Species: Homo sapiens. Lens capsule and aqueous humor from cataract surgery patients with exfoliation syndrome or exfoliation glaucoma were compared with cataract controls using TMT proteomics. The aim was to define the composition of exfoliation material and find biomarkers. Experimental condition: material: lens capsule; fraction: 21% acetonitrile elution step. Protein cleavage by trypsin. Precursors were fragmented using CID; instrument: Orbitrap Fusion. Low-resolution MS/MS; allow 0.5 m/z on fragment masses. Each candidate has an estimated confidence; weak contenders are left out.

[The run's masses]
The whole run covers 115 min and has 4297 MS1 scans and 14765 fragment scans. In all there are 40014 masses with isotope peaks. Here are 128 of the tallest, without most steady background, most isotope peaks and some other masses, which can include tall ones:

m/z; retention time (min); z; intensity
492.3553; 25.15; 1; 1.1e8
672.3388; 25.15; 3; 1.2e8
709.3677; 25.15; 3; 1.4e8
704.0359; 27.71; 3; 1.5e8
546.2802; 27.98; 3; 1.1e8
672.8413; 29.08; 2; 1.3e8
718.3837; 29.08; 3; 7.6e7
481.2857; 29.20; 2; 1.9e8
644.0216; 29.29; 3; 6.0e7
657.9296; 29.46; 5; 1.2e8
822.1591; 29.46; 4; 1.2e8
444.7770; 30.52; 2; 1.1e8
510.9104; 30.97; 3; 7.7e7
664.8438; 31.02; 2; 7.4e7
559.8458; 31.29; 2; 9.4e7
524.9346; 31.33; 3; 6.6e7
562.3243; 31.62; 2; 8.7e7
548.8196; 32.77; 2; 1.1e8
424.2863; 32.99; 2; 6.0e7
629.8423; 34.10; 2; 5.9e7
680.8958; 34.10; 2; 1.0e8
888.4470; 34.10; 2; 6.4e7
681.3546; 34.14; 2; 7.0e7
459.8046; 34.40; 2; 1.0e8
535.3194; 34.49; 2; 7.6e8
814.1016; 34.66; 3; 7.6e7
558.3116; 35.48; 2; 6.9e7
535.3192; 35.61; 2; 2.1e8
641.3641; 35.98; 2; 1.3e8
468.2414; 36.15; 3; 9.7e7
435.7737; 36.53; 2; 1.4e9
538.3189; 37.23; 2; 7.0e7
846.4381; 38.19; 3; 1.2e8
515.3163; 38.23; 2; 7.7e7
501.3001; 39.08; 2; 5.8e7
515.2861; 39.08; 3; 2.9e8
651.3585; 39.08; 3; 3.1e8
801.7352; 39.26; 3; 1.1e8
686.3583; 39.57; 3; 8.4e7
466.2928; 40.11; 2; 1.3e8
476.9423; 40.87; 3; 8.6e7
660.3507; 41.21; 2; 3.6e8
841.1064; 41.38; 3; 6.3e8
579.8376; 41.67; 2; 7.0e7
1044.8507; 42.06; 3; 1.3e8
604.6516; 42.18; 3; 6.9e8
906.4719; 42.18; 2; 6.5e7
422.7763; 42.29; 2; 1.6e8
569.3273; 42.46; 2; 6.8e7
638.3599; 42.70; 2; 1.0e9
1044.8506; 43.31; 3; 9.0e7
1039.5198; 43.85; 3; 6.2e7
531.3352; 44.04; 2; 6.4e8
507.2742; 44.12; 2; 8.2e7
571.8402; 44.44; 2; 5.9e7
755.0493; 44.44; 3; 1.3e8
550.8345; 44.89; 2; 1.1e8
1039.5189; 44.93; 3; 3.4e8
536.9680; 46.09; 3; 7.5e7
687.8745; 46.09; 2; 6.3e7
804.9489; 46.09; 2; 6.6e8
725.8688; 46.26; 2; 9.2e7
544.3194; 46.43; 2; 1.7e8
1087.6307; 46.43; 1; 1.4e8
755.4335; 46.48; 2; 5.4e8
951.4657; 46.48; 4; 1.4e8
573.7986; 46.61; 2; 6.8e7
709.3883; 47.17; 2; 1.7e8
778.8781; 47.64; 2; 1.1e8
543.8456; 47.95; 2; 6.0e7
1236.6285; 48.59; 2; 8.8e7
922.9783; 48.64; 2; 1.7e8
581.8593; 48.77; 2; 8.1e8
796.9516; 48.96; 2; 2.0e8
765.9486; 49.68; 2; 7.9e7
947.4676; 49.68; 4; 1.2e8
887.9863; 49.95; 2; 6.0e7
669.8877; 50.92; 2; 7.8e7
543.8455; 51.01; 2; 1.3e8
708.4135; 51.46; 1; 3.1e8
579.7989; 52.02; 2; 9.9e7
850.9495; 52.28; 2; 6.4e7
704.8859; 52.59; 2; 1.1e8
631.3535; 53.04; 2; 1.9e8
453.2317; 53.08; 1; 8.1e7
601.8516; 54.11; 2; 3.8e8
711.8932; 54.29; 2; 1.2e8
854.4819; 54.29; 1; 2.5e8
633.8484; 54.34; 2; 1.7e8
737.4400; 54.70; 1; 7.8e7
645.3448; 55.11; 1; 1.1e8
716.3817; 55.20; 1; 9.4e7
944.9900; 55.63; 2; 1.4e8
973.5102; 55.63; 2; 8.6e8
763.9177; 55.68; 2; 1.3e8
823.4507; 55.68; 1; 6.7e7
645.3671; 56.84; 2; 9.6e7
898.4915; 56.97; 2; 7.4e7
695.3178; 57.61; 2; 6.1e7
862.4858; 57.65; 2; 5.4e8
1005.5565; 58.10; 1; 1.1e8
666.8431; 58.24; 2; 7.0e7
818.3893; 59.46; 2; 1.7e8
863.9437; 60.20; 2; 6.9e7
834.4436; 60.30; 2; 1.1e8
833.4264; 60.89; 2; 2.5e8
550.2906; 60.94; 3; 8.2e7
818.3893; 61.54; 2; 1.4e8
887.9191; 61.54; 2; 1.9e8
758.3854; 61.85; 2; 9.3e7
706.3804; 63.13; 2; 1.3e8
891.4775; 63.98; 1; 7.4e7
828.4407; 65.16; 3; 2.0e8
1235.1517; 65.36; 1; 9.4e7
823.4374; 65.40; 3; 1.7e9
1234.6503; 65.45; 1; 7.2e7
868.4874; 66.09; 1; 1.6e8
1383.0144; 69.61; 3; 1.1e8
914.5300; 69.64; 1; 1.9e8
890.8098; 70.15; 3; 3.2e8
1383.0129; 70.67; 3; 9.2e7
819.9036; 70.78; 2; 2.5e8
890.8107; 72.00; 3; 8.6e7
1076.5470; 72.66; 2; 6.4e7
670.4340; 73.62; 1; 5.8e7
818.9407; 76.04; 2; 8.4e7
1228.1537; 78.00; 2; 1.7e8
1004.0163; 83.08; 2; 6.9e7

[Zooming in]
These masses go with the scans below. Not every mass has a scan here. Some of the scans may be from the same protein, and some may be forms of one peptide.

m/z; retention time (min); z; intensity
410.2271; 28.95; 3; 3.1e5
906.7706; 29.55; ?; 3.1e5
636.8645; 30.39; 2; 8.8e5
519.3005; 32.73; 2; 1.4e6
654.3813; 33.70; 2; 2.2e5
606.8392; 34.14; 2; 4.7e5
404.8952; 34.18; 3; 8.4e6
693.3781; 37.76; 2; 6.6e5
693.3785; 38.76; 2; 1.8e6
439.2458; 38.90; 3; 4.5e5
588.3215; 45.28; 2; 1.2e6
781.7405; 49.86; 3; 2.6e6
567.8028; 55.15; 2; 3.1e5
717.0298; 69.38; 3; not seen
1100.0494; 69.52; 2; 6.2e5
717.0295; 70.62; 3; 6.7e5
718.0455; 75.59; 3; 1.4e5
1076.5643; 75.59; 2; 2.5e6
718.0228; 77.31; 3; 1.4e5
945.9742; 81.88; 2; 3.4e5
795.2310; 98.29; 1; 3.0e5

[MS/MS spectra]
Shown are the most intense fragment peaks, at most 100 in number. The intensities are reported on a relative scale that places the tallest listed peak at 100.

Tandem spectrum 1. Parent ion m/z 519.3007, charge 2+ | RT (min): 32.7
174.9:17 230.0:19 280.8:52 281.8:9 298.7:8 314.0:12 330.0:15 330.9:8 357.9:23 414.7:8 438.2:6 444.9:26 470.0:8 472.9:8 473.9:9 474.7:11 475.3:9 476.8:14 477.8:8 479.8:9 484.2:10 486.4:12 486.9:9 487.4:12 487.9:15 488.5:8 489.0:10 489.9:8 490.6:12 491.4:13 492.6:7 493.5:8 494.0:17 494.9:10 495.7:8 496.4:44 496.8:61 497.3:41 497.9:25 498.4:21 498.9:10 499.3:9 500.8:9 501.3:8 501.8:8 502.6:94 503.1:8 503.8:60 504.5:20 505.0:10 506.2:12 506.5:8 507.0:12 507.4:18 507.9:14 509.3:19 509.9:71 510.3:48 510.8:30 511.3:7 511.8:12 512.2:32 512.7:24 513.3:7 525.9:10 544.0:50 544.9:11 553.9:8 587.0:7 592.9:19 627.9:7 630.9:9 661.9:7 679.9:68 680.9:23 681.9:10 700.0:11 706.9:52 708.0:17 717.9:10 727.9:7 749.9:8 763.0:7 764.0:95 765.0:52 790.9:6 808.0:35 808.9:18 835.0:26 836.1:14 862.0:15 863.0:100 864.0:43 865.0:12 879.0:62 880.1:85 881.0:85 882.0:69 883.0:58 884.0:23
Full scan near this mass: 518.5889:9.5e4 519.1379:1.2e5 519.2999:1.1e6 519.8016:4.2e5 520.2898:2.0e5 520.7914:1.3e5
What it could be:
1. [+229.1629]-QSVYGVR (0.90)
Source protein: Carboxypeptidase A6 (CPA6, Q8N4T0)
Peak identities: 174.9 is y1; 494.0 is y4; 592.9 is y5; 679.9 is y6; 357.9 is b1; 444.9 is b2; 544.0 is b3; 706.9 is b4; 764.0 is b5; 863.0 is b6; 661.9 is y6-H2O; 525.9 is b3-H2O; 330.0 is a1; 509.9 is precursor-H2O++; 544.9 is b3 M+1; 680.9 is y6 M+1; 708.0 is b4 M+1; 765.0 is b5 M+1; 864.0 is b6 M+1

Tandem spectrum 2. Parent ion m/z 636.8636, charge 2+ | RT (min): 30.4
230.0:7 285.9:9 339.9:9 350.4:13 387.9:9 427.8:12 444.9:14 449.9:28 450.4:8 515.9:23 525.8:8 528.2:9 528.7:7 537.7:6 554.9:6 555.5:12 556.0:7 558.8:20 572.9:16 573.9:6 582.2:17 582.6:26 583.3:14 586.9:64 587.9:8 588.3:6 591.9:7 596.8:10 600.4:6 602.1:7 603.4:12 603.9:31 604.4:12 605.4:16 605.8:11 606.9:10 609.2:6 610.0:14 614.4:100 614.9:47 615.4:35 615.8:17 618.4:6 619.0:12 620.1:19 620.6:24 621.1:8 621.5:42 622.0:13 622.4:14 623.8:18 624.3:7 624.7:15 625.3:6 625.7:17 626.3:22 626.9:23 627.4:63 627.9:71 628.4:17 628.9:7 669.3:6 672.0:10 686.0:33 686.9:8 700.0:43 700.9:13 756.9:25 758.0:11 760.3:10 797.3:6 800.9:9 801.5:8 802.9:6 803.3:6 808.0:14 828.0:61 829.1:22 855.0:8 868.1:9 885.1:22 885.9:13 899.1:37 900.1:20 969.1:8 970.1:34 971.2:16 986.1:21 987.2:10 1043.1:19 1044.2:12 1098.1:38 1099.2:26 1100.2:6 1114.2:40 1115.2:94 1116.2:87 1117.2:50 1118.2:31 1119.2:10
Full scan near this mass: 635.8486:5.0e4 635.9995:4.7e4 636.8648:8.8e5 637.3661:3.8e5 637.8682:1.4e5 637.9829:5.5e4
What it could be:
1. [+229.1629]-GTQALQAAQR (0.99)
Source protein: Serine protease 56 (PRSS56, P0CW18)
Peak identities: 444.9 is y4; 572.9 is y5; 686.0 is y6; 756.9 is y7; 885.1 is y8; 986.1 is y9; 387.9 is b2; 515.9 is b3; 586.9 is b4; 700.0 is b5; 828.0 is b6; 899.1 is b7; 970.1 is b8; 1098.1 is b9; 427.8 is y4-NH3; 554.9 is y5-H2O; 556.0 is y5-NH3; 969.1 is y9-NH3; 627.4 is precursor-H2O++; 573.9 is y5 M+1; 587.9 is b4 M+1; 686.9 is y6 M+1; 700.9 is b5 M+1; 758.0 is y7 M+1; 829.1 is b6 M+1; 885.9 is y8 M+1; 900.1 is b7 M+1; 971.2 is b8 M+1; 987.2 is y9 M+1; 1099.2 is b9 M+1

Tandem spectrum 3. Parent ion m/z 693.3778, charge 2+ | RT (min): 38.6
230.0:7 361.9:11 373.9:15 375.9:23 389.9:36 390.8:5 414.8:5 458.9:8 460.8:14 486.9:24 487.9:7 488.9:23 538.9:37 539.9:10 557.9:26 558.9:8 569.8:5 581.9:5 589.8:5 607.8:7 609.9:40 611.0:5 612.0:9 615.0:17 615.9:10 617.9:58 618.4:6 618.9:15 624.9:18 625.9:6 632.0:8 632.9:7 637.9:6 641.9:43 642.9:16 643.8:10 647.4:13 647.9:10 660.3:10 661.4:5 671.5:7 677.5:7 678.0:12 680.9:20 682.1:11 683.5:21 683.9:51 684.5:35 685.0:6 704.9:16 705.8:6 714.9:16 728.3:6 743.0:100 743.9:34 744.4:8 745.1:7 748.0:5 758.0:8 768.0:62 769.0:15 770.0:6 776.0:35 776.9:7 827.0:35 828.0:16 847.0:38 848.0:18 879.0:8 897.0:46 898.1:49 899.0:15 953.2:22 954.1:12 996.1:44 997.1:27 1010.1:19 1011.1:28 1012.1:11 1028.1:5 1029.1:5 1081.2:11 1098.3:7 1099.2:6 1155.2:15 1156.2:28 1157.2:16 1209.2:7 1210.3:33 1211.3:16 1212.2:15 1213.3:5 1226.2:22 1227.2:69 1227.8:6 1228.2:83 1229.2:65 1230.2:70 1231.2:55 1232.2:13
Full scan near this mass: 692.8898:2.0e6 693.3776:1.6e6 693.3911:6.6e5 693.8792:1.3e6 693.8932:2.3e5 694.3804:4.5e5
What it could be:
1. [+229.1629]-C[+57.0215]VESAAYK[+229.1629] (0.98)
Source protein: Carboxypeptidase A6 (CPA6, Q8N4T0)
Peak identities: 375.9 is y1; 538.9 is y2; 609.9 is y3; 680.9 is y4; 768.0 is y5; 897.0 is y6; 996.1 is y7; 389.9 is b1; 488.9 is b2; 617.9 is b3; 704.9 is b4; 776.0 is b5; 847.0 is b6; 1010.1 is b7; 879.0 is y6-H2O; 758.0 is b5-H2O; 361.9 is a1; 460.8 is a2; 589.8 is a3; 748.0 is a5; 683.9 is precursor-H2O++; 390.8 is b1 M+1; 539.9 is y2 M+1; 611.0 is y3 M+1; 682.1 is y4 M+1; 705.8 is b4 M+1; 769.0 is y5 M+1; 776.9 is b5 M+1; 848.0 is b6 M+1; 997.1 is y7 M+1

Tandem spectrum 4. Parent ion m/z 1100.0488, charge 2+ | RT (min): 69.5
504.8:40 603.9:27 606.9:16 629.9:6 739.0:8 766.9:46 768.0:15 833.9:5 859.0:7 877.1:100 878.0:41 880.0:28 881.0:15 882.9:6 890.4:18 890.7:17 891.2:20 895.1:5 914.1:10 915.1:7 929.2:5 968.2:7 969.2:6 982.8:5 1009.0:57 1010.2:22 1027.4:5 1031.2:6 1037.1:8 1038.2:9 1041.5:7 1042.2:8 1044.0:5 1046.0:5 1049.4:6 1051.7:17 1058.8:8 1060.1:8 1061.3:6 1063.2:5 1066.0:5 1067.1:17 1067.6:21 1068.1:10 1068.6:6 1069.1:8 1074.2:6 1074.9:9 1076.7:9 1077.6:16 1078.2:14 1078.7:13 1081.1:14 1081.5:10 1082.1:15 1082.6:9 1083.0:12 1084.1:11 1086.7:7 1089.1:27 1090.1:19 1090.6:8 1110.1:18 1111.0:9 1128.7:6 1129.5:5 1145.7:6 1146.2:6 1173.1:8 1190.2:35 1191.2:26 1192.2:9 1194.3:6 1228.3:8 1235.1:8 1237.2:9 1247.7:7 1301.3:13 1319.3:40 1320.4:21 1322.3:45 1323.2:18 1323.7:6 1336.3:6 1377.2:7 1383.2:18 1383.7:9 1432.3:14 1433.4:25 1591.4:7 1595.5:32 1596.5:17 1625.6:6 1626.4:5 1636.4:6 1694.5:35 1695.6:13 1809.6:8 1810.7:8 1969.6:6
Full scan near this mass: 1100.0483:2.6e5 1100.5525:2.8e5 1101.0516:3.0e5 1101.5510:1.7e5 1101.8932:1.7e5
What it could be:
1. [+229.1629]-C[+57.0215]DVYIETPDTGGVFIAGR (0.99)
Source protein: Galactocerebrosidase (GALC, P54803)
Peak identities: 877.1 is y9; 1089.1 is y11; 1190.2 is y12; 1319.3 is y13; 1432.3 is y14; 1595.5 is y15; 1694.5 is y16; 1809.6 is y17; 504.8 is b2; 603.9 is b3; 766.9 is b4; 880.0 is b5; 1009.0 is b6; 1110.1 is b7; 1322.3 is b9; 1636.4 is b13; 859.0 is y9-H2O; 1301.3 is y13-H2O; 739.0 is a4; 1082.1 is a7; 1090.6 is precursor-H2O++; 768.0 is b4 M+1; 878.0 is y9 M+1; 881.0 is b5 M+1; 1010.2 is b6 M+1; 1090.1 is y11 M+1; 1111.0 is b7 M+1; 1191.2 is y12 M+1; 1320.4 is y13 M+1; 1323.2 is b9 M+1; 1596.5 is y15 M+1; 1695.6 is y16 M+1; 1810.7 is y17 M+1

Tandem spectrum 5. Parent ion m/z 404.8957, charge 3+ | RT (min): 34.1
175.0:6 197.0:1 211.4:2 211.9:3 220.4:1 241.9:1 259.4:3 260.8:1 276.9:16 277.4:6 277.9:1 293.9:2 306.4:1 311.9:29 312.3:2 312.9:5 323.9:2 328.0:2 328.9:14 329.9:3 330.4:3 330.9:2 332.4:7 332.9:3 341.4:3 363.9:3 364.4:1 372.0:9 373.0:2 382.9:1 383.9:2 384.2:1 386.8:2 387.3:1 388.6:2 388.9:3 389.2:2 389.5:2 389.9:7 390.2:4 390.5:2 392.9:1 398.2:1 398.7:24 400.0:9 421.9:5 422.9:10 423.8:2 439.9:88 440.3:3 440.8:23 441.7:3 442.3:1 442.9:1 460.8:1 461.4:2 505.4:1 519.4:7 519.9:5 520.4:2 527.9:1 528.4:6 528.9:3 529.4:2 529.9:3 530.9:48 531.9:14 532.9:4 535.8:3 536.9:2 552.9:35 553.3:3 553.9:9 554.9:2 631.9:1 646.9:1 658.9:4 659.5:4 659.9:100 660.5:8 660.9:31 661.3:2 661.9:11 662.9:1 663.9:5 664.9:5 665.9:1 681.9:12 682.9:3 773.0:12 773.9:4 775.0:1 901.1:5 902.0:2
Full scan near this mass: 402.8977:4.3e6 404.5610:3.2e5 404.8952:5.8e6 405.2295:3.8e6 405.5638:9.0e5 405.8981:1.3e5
What it could be:
1. [+229.1629]-VAMEIQHR (0.99)
Source protein: Serine protease 56 (PRSS56, P0CW18)
Peak identities: 311.9 is y2; 439.9 is y3; 552.9 is y4; 276.9 is y4++; 681.9 is y5; 341.4 is y5++; 328.9 is b1; 400.0 is b2; 530.9 is b3; 659.9 is b4; 773.0 is b5; 901.1 is b6; 422.9 is y3-NH3; 372.0 is a2; 398.7 is precursor-H2O+++; 423.8 is y3-NH3 M+1; 531.9 is b3 M+1; 682.9 is y5 M+1; 773.9 is b5 M+1; 902.0 is b6 M+1

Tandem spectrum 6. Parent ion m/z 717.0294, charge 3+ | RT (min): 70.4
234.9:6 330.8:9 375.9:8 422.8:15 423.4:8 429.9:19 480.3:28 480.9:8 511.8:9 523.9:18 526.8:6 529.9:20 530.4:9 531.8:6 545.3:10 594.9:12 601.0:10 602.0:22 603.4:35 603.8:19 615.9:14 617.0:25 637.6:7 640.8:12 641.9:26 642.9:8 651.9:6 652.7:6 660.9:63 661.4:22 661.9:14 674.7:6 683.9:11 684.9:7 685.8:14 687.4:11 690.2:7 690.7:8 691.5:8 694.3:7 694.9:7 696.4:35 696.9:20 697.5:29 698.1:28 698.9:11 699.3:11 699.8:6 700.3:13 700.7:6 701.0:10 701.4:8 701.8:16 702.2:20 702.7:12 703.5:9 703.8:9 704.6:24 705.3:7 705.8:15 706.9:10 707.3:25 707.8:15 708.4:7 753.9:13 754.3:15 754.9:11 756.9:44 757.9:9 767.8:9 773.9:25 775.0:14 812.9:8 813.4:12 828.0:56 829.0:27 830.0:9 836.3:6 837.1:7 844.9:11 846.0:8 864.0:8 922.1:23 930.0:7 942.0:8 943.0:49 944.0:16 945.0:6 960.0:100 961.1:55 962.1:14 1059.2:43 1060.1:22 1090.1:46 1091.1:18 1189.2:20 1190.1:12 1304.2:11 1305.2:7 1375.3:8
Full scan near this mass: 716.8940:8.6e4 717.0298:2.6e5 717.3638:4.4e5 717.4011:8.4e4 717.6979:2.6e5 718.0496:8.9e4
What it could be:
1. [+229.1629]-LSPDDAN[+0.9840]FVDAIHTFTR (0.90)
Source protein: Hepatic triacylglycerol lipase (LIPC, P11150)
Peak identities: 422.8 is y3; 523.9 is y4; 660.9 is y5; 330.8 is y5++; 773.9 is y6; 960.0 is y8; 480.3 is y8++; 1059.2 is y9; 529.9 is y9++; 603.4 is y10++; 661.4 is y11++; 696.4 is y12++; 754.3 is y13++; 429.9 is b2; 641.9 is b4; 756.9 is b5; 828.0 is b6; 943.0 is b7; 1090.1 is b8; 545.3 is b8++; 1189.2 is b9; 1304.2 is b10; 1375.3 is b11; 813.4 is b13++; 651.9 is y11-H2O++; 642.9 is b4 M+1; 757.9 is b5 M+1; 775.0 is y6 M+1; 829.0 is b6 M+1; 944.0 is b7 M+1; 961.1 is y8 M+1; 1060.1 is y9 M+1; 1091.1 is b8 M+1; 1190.1 is b9 M+1; 1305.2 is b10 M+1

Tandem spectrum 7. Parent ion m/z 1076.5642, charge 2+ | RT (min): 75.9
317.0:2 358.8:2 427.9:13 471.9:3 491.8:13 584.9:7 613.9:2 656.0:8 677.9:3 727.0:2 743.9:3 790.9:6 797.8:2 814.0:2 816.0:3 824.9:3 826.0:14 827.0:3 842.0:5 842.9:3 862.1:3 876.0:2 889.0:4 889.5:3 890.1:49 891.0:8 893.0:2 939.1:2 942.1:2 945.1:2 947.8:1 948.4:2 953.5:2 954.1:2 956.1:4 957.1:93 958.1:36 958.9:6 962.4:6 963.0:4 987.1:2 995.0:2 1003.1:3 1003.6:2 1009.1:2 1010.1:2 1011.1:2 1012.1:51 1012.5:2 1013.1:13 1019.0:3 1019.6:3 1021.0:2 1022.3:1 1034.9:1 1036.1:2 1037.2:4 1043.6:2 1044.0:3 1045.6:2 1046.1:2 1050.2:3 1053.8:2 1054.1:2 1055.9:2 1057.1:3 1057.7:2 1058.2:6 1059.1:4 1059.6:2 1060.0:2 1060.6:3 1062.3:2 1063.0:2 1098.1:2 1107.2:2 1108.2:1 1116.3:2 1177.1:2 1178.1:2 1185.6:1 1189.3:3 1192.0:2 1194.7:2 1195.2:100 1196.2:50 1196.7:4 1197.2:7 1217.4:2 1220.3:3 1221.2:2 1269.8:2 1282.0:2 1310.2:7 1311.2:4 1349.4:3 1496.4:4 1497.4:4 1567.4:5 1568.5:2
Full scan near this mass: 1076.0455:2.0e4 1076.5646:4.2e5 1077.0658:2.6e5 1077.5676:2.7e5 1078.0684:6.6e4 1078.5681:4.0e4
What it could be:
1. [+229.1629]-ELLAWDPPQELQADAAR (0.85)
Source protein: Serine protease 56 (PRSS56, P0CW18)
Peak identities: 1195.2 is y11; 1310.2 is y12; 1496.4 is y13; 1567.4 is y14; 471.9 is b2; 584.9 is b3; 656.0 is b4; 842.0 is b5; 957.1 is b6; 613.9 is y6-NH3; 427.9 is y8-H2O++; 491.8 is y9-H2O++; 1178.1 is y11-NH3; 1036.1 is b7-H2O; 842.9 is b5 M+1; 958.1 is b6 M+1; 1196.2 is y11 M+1; 1311.2 is y12 M+1; 1497.4 is y13 M+1; 1568.5 is y14 M+1

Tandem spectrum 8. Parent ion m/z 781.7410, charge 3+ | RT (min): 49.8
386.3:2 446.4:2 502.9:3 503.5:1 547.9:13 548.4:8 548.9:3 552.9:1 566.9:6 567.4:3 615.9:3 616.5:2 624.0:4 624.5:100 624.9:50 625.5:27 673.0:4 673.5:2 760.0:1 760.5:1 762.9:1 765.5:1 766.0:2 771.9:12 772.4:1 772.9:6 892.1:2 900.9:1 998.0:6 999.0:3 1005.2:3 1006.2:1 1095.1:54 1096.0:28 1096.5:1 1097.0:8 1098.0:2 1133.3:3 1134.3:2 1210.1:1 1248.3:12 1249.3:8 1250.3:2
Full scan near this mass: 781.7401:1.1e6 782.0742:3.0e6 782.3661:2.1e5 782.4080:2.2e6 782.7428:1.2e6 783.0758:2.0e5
What it could be:
1. [+229.1629]-PRPQALLQDPPEPGPC[+57.0215]GER (0.90)
Source protein: Serine protease 56 (PRSS56, P0CW18)
Peak identities: 771.9 is y7; 998.0 is y9; 1095.1 is y10; 547.9 is y10++; 892.1 is b6; 1005.2 is b7; 1133.3 is b8; 566.9 is b8++; 1248.3 is b9; 624.5 is b9++; 673.5 is b10++; 999.0 is y9 M+1; 1006.2 is b7 M+1; 1096.0 is y10 M+1; 1134.3 is b8 M+1; 1249.3 is b9 M+1

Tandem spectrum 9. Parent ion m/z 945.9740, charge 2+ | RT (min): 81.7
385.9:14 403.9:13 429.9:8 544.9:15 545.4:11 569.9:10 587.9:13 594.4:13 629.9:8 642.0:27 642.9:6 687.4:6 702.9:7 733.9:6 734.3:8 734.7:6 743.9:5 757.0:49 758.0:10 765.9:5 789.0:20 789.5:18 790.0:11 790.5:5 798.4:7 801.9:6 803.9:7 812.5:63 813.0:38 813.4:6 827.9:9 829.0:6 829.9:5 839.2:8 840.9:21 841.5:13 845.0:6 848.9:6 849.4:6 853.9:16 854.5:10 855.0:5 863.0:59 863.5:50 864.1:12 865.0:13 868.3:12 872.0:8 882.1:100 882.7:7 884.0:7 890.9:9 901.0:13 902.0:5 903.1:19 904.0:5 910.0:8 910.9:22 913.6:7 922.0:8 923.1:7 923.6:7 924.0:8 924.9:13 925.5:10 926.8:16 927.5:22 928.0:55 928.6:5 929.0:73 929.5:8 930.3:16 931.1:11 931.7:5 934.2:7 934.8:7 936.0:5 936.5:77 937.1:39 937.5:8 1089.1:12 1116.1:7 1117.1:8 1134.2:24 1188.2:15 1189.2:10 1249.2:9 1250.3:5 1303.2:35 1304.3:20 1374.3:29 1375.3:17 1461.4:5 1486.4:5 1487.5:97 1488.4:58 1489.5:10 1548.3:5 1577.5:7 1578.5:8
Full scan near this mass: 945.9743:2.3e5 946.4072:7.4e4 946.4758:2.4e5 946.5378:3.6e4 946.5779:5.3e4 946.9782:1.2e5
Against scan 6, the neutral mass is about 258.13 Da lighter. The peaks in common include that scan's b2, b4, b5 and b6.
What it could be:
1. [+229.1629]-LSPDDANFVDAIHTF (0.99)
Source protein: Hepatic triacylglycerol lipase (LIPC, P11150)
Peak identities: 403.9 is y3; 587.9 is y5; 702.9 is y6; 801.9 is y7; 1134.2 is y10; 1249.2 is y11; 1461.4 is y13; 1548.3 is y14; 429.9 is b2; 642.0 is b4; 757.0 is b5; 827.9 is b6; 1089.1 is b8; 1188.2 is b9; 1303.2 is b10; 1374.3 is b11; 1487.5 is b12; 812.5 is b13++; 863.0 is b14++; 385.9 is y3-H2O; 1116.1 is y10-H2O; 924.0 is b7-H2O; 936.5 is precursor-H2O++; 642.9 is b4 M+1; 758.0 is b5 M+1; 829.0 is b6 M+1; 1189.2 is b9 M+1; 1250.3 is y11 M+1; 1304.3 is b10 M+1; 1375.3 is b11 M+1; 1488.4 is b12 M+1

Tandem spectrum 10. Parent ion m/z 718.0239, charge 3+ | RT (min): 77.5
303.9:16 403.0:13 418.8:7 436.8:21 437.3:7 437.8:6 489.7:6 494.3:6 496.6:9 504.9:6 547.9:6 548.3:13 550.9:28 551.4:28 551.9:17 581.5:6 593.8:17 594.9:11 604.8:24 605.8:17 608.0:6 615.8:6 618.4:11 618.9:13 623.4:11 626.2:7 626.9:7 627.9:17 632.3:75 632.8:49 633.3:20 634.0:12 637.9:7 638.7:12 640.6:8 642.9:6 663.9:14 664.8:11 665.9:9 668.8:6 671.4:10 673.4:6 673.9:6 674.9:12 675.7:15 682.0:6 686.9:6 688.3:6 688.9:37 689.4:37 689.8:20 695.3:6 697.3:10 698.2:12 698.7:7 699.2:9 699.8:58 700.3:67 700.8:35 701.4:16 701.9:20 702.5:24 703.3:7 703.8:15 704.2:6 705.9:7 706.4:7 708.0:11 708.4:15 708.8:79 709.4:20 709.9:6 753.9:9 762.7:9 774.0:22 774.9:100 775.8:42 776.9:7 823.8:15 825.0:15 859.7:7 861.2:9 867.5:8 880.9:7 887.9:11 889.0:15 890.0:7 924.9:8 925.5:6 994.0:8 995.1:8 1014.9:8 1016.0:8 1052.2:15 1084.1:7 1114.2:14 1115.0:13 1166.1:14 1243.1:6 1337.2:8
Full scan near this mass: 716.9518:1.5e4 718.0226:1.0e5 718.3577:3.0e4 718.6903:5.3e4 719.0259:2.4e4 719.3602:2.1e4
What it could be:
1. [+229.1629]-YHDLDIDYIGIWN[+0.9840]ER (0.95)
Source protein: Galactocerebrosidase (GALC, P54803)
Peak identities: 303.9 is y2; 418.8 is y3; 604.8 is y4; 774.9 is y6; 1166.1 is y9; 436.8 is b5++; 550.9 is b7++; 632.3 is b8++; 689.4 is b9++; 774.0 is b11++; 924.9 is b13++; 708.8 is b10-H2O++; 775.8 is y6 M+1

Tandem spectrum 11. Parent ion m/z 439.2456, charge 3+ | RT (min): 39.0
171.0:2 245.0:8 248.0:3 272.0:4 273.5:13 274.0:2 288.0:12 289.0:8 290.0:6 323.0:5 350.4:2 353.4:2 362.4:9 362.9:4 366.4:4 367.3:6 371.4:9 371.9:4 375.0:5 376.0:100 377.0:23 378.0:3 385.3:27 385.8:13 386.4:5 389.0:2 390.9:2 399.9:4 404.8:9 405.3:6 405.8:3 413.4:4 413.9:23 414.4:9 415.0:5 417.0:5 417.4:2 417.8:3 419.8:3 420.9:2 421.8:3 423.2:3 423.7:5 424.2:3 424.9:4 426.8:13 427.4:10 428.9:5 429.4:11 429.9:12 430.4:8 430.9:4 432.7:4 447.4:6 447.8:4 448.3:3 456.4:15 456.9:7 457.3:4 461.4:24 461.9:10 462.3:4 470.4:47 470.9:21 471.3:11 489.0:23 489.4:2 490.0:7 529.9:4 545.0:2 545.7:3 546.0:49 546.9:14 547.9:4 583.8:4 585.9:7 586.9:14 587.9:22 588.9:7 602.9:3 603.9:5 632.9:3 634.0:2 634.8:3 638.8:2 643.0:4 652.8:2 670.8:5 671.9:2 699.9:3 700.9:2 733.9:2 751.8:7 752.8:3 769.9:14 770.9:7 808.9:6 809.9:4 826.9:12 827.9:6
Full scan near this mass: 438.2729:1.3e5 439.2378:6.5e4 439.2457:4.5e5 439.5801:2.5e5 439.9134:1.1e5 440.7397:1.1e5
What it could be:
1. EHM[+15.9949]GLSVGIK[+229.1629] (0.90)
Source protein: Hepatic triacylglycerol lipase (LIPC, P11150)
Peak identities: 376.0 is y1; 489.0 is y2; 546.0 is y3; 273.5 is y3++; 470.9 is b4; 769.9 is b7; 385.3 is b7++; 826.9 is b8; 470.4 is b9++; 413.9 is b3 or b8++; 377.0 is y1 M+1; 546.9 is y3 M+1; 770.9 is b7 M+1; 827.9 is b8 M+1

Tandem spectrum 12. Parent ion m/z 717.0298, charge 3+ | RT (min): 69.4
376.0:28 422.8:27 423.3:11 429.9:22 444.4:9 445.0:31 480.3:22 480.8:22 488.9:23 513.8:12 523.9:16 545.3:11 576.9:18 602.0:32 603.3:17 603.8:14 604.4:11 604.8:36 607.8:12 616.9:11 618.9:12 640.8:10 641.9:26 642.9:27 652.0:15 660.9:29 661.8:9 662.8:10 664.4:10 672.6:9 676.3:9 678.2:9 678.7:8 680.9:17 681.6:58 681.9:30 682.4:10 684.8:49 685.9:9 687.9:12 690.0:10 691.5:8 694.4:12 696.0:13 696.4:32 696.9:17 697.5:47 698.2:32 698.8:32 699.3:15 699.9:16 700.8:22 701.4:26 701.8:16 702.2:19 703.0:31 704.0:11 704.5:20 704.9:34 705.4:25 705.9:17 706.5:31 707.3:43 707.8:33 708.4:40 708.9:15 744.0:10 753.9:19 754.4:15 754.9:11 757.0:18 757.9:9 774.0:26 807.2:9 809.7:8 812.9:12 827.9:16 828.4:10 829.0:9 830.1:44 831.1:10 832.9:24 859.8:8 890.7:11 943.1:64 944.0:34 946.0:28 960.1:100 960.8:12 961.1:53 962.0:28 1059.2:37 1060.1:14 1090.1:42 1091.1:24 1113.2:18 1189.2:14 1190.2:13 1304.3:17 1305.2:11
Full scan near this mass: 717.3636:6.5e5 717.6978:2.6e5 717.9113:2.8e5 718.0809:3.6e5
The same precursor as scan 6. The peaks in common include that scan's b10, y3, y4, y6, y8, y8++, y9 and y12++.
What it could be:
1. [+229.1629]-LSPDDAN[+0.9840]FVDAIHTFTR (0.85)
Source protein: Hepatic triacylglycerol lipase (LIPC, P11150)
Peak identities: 422.8 is y3; 523.9 is y4; 774.0 is y6; 960.1 is y8; 480.3 is y8++; 1059.2 is y9; 696.4 is y12++; 429.9 is b2; 641.9 is b4; 757.0 is b5; 943.1 is b7; 1090.1 is b8; 1189.2 is b9; 1304.3 is b10; 660.9 is y5 or y11++; 757.9 is b5 M+1; 944.0 is b7 M+1; 1060.1 is y9 M+1; 1091.1 is b8 M+1; 1190.2 is b9 M+1; 1305.2 is b10 M+1

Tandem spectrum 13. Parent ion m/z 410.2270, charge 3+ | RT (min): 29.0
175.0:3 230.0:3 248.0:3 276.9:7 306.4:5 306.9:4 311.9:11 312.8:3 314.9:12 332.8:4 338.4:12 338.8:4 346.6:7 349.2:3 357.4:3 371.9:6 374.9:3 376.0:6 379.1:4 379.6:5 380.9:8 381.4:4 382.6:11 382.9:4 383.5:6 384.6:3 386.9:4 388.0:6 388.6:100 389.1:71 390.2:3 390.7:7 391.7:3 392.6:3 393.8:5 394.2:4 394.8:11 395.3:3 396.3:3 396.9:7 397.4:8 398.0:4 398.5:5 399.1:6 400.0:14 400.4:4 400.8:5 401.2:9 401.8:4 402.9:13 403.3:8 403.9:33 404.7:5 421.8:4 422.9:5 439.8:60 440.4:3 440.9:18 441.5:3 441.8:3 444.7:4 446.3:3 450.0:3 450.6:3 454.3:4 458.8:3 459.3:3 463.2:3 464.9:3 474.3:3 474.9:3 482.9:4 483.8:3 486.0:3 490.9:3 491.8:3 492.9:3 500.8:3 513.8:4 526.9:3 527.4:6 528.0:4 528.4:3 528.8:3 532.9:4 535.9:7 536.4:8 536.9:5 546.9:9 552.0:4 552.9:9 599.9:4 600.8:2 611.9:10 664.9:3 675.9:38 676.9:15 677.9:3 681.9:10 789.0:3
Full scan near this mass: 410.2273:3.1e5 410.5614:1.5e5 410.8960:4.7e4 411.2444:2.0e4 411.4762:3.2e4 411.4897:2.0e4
Relative to scan 5, this peptide measures about 15.99 Da heavier. Shared peaks include that scan's b2, y2, y3, y4 and y5. Shifted by that mass: that scan's b3 to 546.9, b4 to 675.9.
What it could be:
1. [+229.1629]-VAM[+15.9949]EIQHR (0.95)
Source protein: Serine protease 56 (PRSS56, P0CW18)
Peak identities: 311.9 is y2; 439.8 is y3; 552.9 is y4; 681.9 is y5; 400.0 is b2; 546.9 is b3; 675.9 is b4; 338.4 is b4++; 394.8 is b5++; 403.9 is precursor-H2O+++; 676.9 is b4 M+1

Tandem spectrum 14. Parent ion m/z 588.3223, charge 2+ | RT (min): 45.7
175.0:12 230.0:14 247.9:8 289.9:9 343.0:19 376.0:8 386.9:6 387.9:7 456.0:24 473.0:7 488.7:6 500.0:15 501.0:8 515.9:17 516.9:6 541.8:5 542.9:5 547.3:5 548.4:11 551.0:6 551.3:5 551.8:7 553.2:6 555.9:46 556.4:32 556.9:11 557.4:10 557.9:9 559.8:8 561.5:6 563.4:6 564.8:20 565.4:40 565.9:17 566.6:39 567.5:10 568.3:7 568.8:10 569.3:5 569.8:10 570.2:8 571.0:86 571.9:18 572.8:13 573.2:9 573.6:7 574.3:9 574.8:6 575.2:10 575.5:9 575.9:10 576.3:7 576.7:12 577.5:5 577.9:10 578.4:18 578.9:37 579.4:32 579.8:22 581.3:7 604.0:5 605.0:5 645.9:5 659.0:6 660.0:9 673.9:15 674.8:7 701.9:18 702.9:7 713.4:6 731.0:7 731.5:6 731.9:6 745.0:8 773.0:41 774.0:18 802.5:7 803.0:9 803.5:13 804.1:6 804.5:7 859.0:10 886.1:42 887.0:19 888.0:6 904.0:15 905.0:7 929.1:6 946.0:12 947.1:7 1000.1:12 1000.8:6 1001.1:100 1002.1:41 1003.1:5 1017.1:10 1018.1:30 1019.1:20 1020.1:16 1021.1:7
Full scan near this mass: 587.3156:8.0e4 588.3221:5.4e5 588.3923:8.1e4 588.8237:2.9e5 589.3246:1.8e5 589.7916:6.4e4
What it could be:
1. [+229.1629]-SAQWAIN[+0.9840]R (0.90)
Source protein: Serine protease 56 (PRSS56, P0CW18)
Peak identities: 175.0 is y1; 289.9 is y2; 660.0 is y5; 859.0 is y7; 387.9 is b2; 515.9 is b3; 701.9 is b4; 773.0 is b5; 886.1 is b6; 1001.1 is b7; 578.9 is precursor-H2O++; 516.9 is b3 M+1; 702.9 is b4 M+1; 774.0 is b5 M+1; 887.0 is b6 M+1; 1002.1 is b7 M+1

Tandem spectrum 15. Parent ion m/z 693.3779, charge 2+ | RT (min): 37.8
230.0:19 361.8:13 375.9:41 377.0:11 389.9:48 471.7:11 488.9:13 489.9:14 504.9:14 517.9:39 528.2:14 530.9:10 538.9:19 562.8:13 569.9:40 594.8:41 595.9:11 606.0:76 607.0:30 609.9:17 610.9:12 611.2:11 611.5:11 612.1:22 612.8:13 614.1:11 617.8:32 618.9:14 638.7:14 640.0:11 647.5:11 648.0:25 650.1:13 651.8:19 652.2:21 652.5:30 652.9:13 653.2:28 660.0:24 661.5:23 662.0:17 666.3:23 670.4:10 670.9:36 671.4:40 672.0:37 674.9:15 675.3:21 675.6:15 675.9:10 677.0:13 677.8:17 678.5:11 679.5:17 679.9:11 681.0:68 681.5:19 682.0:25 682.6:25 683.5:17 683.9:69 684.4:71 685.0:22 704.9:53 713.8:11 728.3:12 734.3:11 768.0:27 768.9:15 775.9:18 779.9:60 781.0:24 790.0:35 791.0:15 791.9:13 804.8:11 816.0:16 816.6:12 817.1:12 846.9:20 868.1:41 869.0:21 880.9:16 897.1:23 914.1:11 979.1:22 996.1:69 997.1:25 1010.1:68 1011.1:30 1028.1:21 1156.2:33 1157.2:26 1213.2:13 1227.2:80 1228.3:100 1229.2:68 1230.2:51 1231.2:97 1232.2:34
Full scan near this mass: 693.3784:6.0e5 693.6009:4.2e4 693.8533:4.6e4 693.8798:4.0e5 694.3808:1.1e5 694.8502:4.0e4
The same precursor as scan 3. Shared peaks include scan 3's b7, y1, y2, y3, y4, y5, y6 and y7.
What it could be:
1. [+229.1629]-C[+57.0215]VESAAYK[+229.1629] (0.95)
Source protein: Carboxypeptidase A6 (CPA6, Q8N4T0)
Peak identities: 375.9 is y1; 538.9 is y2; 609.9 is y3; 681.0 is y4; 768.0 is y5; 897.1 is y6; 996.1 is y7; 389.9 is b1; 488.9 is b2; 617.8 is b3; 704.9 is b4; 775.9 is b5; 846.9 is b6; 1010.1 is b7; 361.8 is a1; 684.4 is precursor-H2O++; 377.0 is y1 M+1; 618.9 is b3 M+1; 768.9 is y5 M+1; 997.1 is y7 M+1; 1011.1 is b7 M+1

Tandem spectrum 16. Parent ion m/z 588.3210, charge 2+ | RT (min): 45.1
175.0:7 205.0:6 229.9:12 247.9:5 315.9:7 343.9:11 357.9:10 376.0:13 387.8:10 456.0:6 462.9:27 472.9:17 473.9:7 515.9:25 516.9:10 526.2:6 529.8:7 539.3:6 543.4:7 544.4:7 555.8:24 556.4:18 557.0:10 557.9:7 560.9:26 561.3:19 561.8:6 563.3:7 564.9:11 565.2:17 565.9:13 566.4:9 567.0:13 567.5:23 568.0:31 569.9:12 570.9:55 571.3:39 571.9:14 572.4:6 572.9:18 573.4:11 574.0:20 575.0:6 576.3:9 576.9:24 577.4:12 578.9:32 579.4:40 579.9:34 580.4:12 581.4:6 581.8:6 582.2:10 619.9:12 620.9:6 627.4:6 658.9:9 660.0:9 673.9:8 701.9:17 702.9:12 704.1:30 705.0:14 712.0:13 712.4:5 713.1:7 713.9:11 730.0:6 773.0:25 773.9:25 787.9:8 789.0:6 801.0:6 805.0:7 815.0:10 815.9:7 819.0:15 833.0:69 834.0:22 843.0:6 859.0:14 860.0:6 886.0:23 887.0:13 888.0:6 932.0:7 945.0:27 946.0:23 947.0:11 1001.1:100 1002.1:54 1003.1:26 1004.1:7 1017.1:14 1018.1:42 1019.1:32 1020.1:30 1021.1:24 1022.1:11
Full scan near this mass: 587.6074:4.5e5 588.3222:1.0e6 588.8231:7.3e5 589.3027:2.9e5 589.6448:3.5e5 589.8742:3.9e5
What it could be:
1. [+229.1629]-SAQWAIN[+0.9840]R (0.45)
Source protein: Serine protease 56 (PRSS56, P0CW18), if the peptide is right
Peak identities: 787.9 is y6; 859.0 is y7; 387.8 is b2; 515.9 is b3; 701.9 is b4; 773.0 is b5; 886.0 is b6; 1001.1 is b7; 578.9 is precursor-H2O++; 579.9 is precursor-NH3++; 516.9 is b3 M+1; 860.0 is y7 M+1; 887.0 is b6 M+1; 1002.1 is b7 M+1

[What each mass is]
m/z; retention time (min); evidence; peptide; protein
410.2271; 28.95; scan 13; [+229.1629]-VAM[+15.9949]EIQHR; PRSS56
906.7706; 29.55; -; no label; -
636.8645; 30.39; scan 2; [+229.1629]-GTQALQAAQR; PRSS56
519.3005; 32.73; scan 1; [+229.1629]-QSVYGVR; CPA6
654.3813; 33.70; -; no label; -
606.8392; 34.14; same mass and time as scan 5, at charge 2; [+229.1629]-VAMEIQHR; PRSS56
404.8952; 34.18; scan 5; [+229.1629]-VAMEIQHR; PRSS56
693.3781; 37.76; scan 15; [+229.1629]-C[+57.0215]VESAAYK[+229.1629]; CPA6
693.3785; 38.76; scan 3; [+229.1629]-C[+57.0215]VESAAYK[+229.1629]; CPA6
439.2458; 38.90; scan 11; EHM[+15.9949]GLSVGIK[+229.1629]; LIPC
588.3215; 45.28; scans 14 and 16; [+229.1629]-SAQWAIN[+0.9840]R; PRSS56
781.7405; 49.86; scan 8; [+229.1629]-PRPQALLQDPPEPGPC[+57.0215]GER; PRSS56
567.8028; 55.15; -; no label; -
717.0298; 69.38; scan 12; [+229.1629]-LSPDDAN[+0.9840]FVDAIHTFTR; LIPC
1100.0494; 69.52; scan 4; [+229.1629]-C[+57.0215]DVYIETPDTGGVFIAGR; GALC
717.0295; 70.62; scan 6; [+229.1629]-LSPDDAN[+0.9840]FVDAIHTFTR; LIPC
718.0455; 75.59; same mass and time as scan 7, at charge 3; [+229.1629]-ELLAWDPPQELQADAAR; PRSS56
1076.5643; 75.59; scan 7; [+229.1629]-ELLAWDPPQELQADAAR; PRSS56
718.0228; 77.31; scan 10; [+229.1629]-YHDLDIDYIGIWN[+0.9840]ER; GALC
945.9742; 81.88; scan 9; [+229.1629]-LSPDDANFVDAIHTF; LIPC
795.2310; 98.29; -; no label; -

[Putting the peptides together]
- Scans 1, 3 and 15: 2 peptides of Carboxypeptidase A6 (CPA6, Q8N4T0). These scans cover residues 346-353 and 359-365 of its 437 residues.
- Scans 2, 5, 7, 8, 13 and 14: 5 peptides of Serine protease 56 (PRSS56, P0CW18). These scans cover residues 38-63, 73-91 and 348-364 of its 603 residues. Scan 16 may belong here too.
- Scans 4 and 10: 2 peptides of Galactocerebrosidase (GALC, P54803). These scans cover residues 185-199 and 564-581 of its 685 residues.
- Scans 6, 9, 11 and 12: 3 peptides of Hepatic triacylglycerol lipase (LIPC, P11150). These scans cover residues 209-235 of its 499 residues.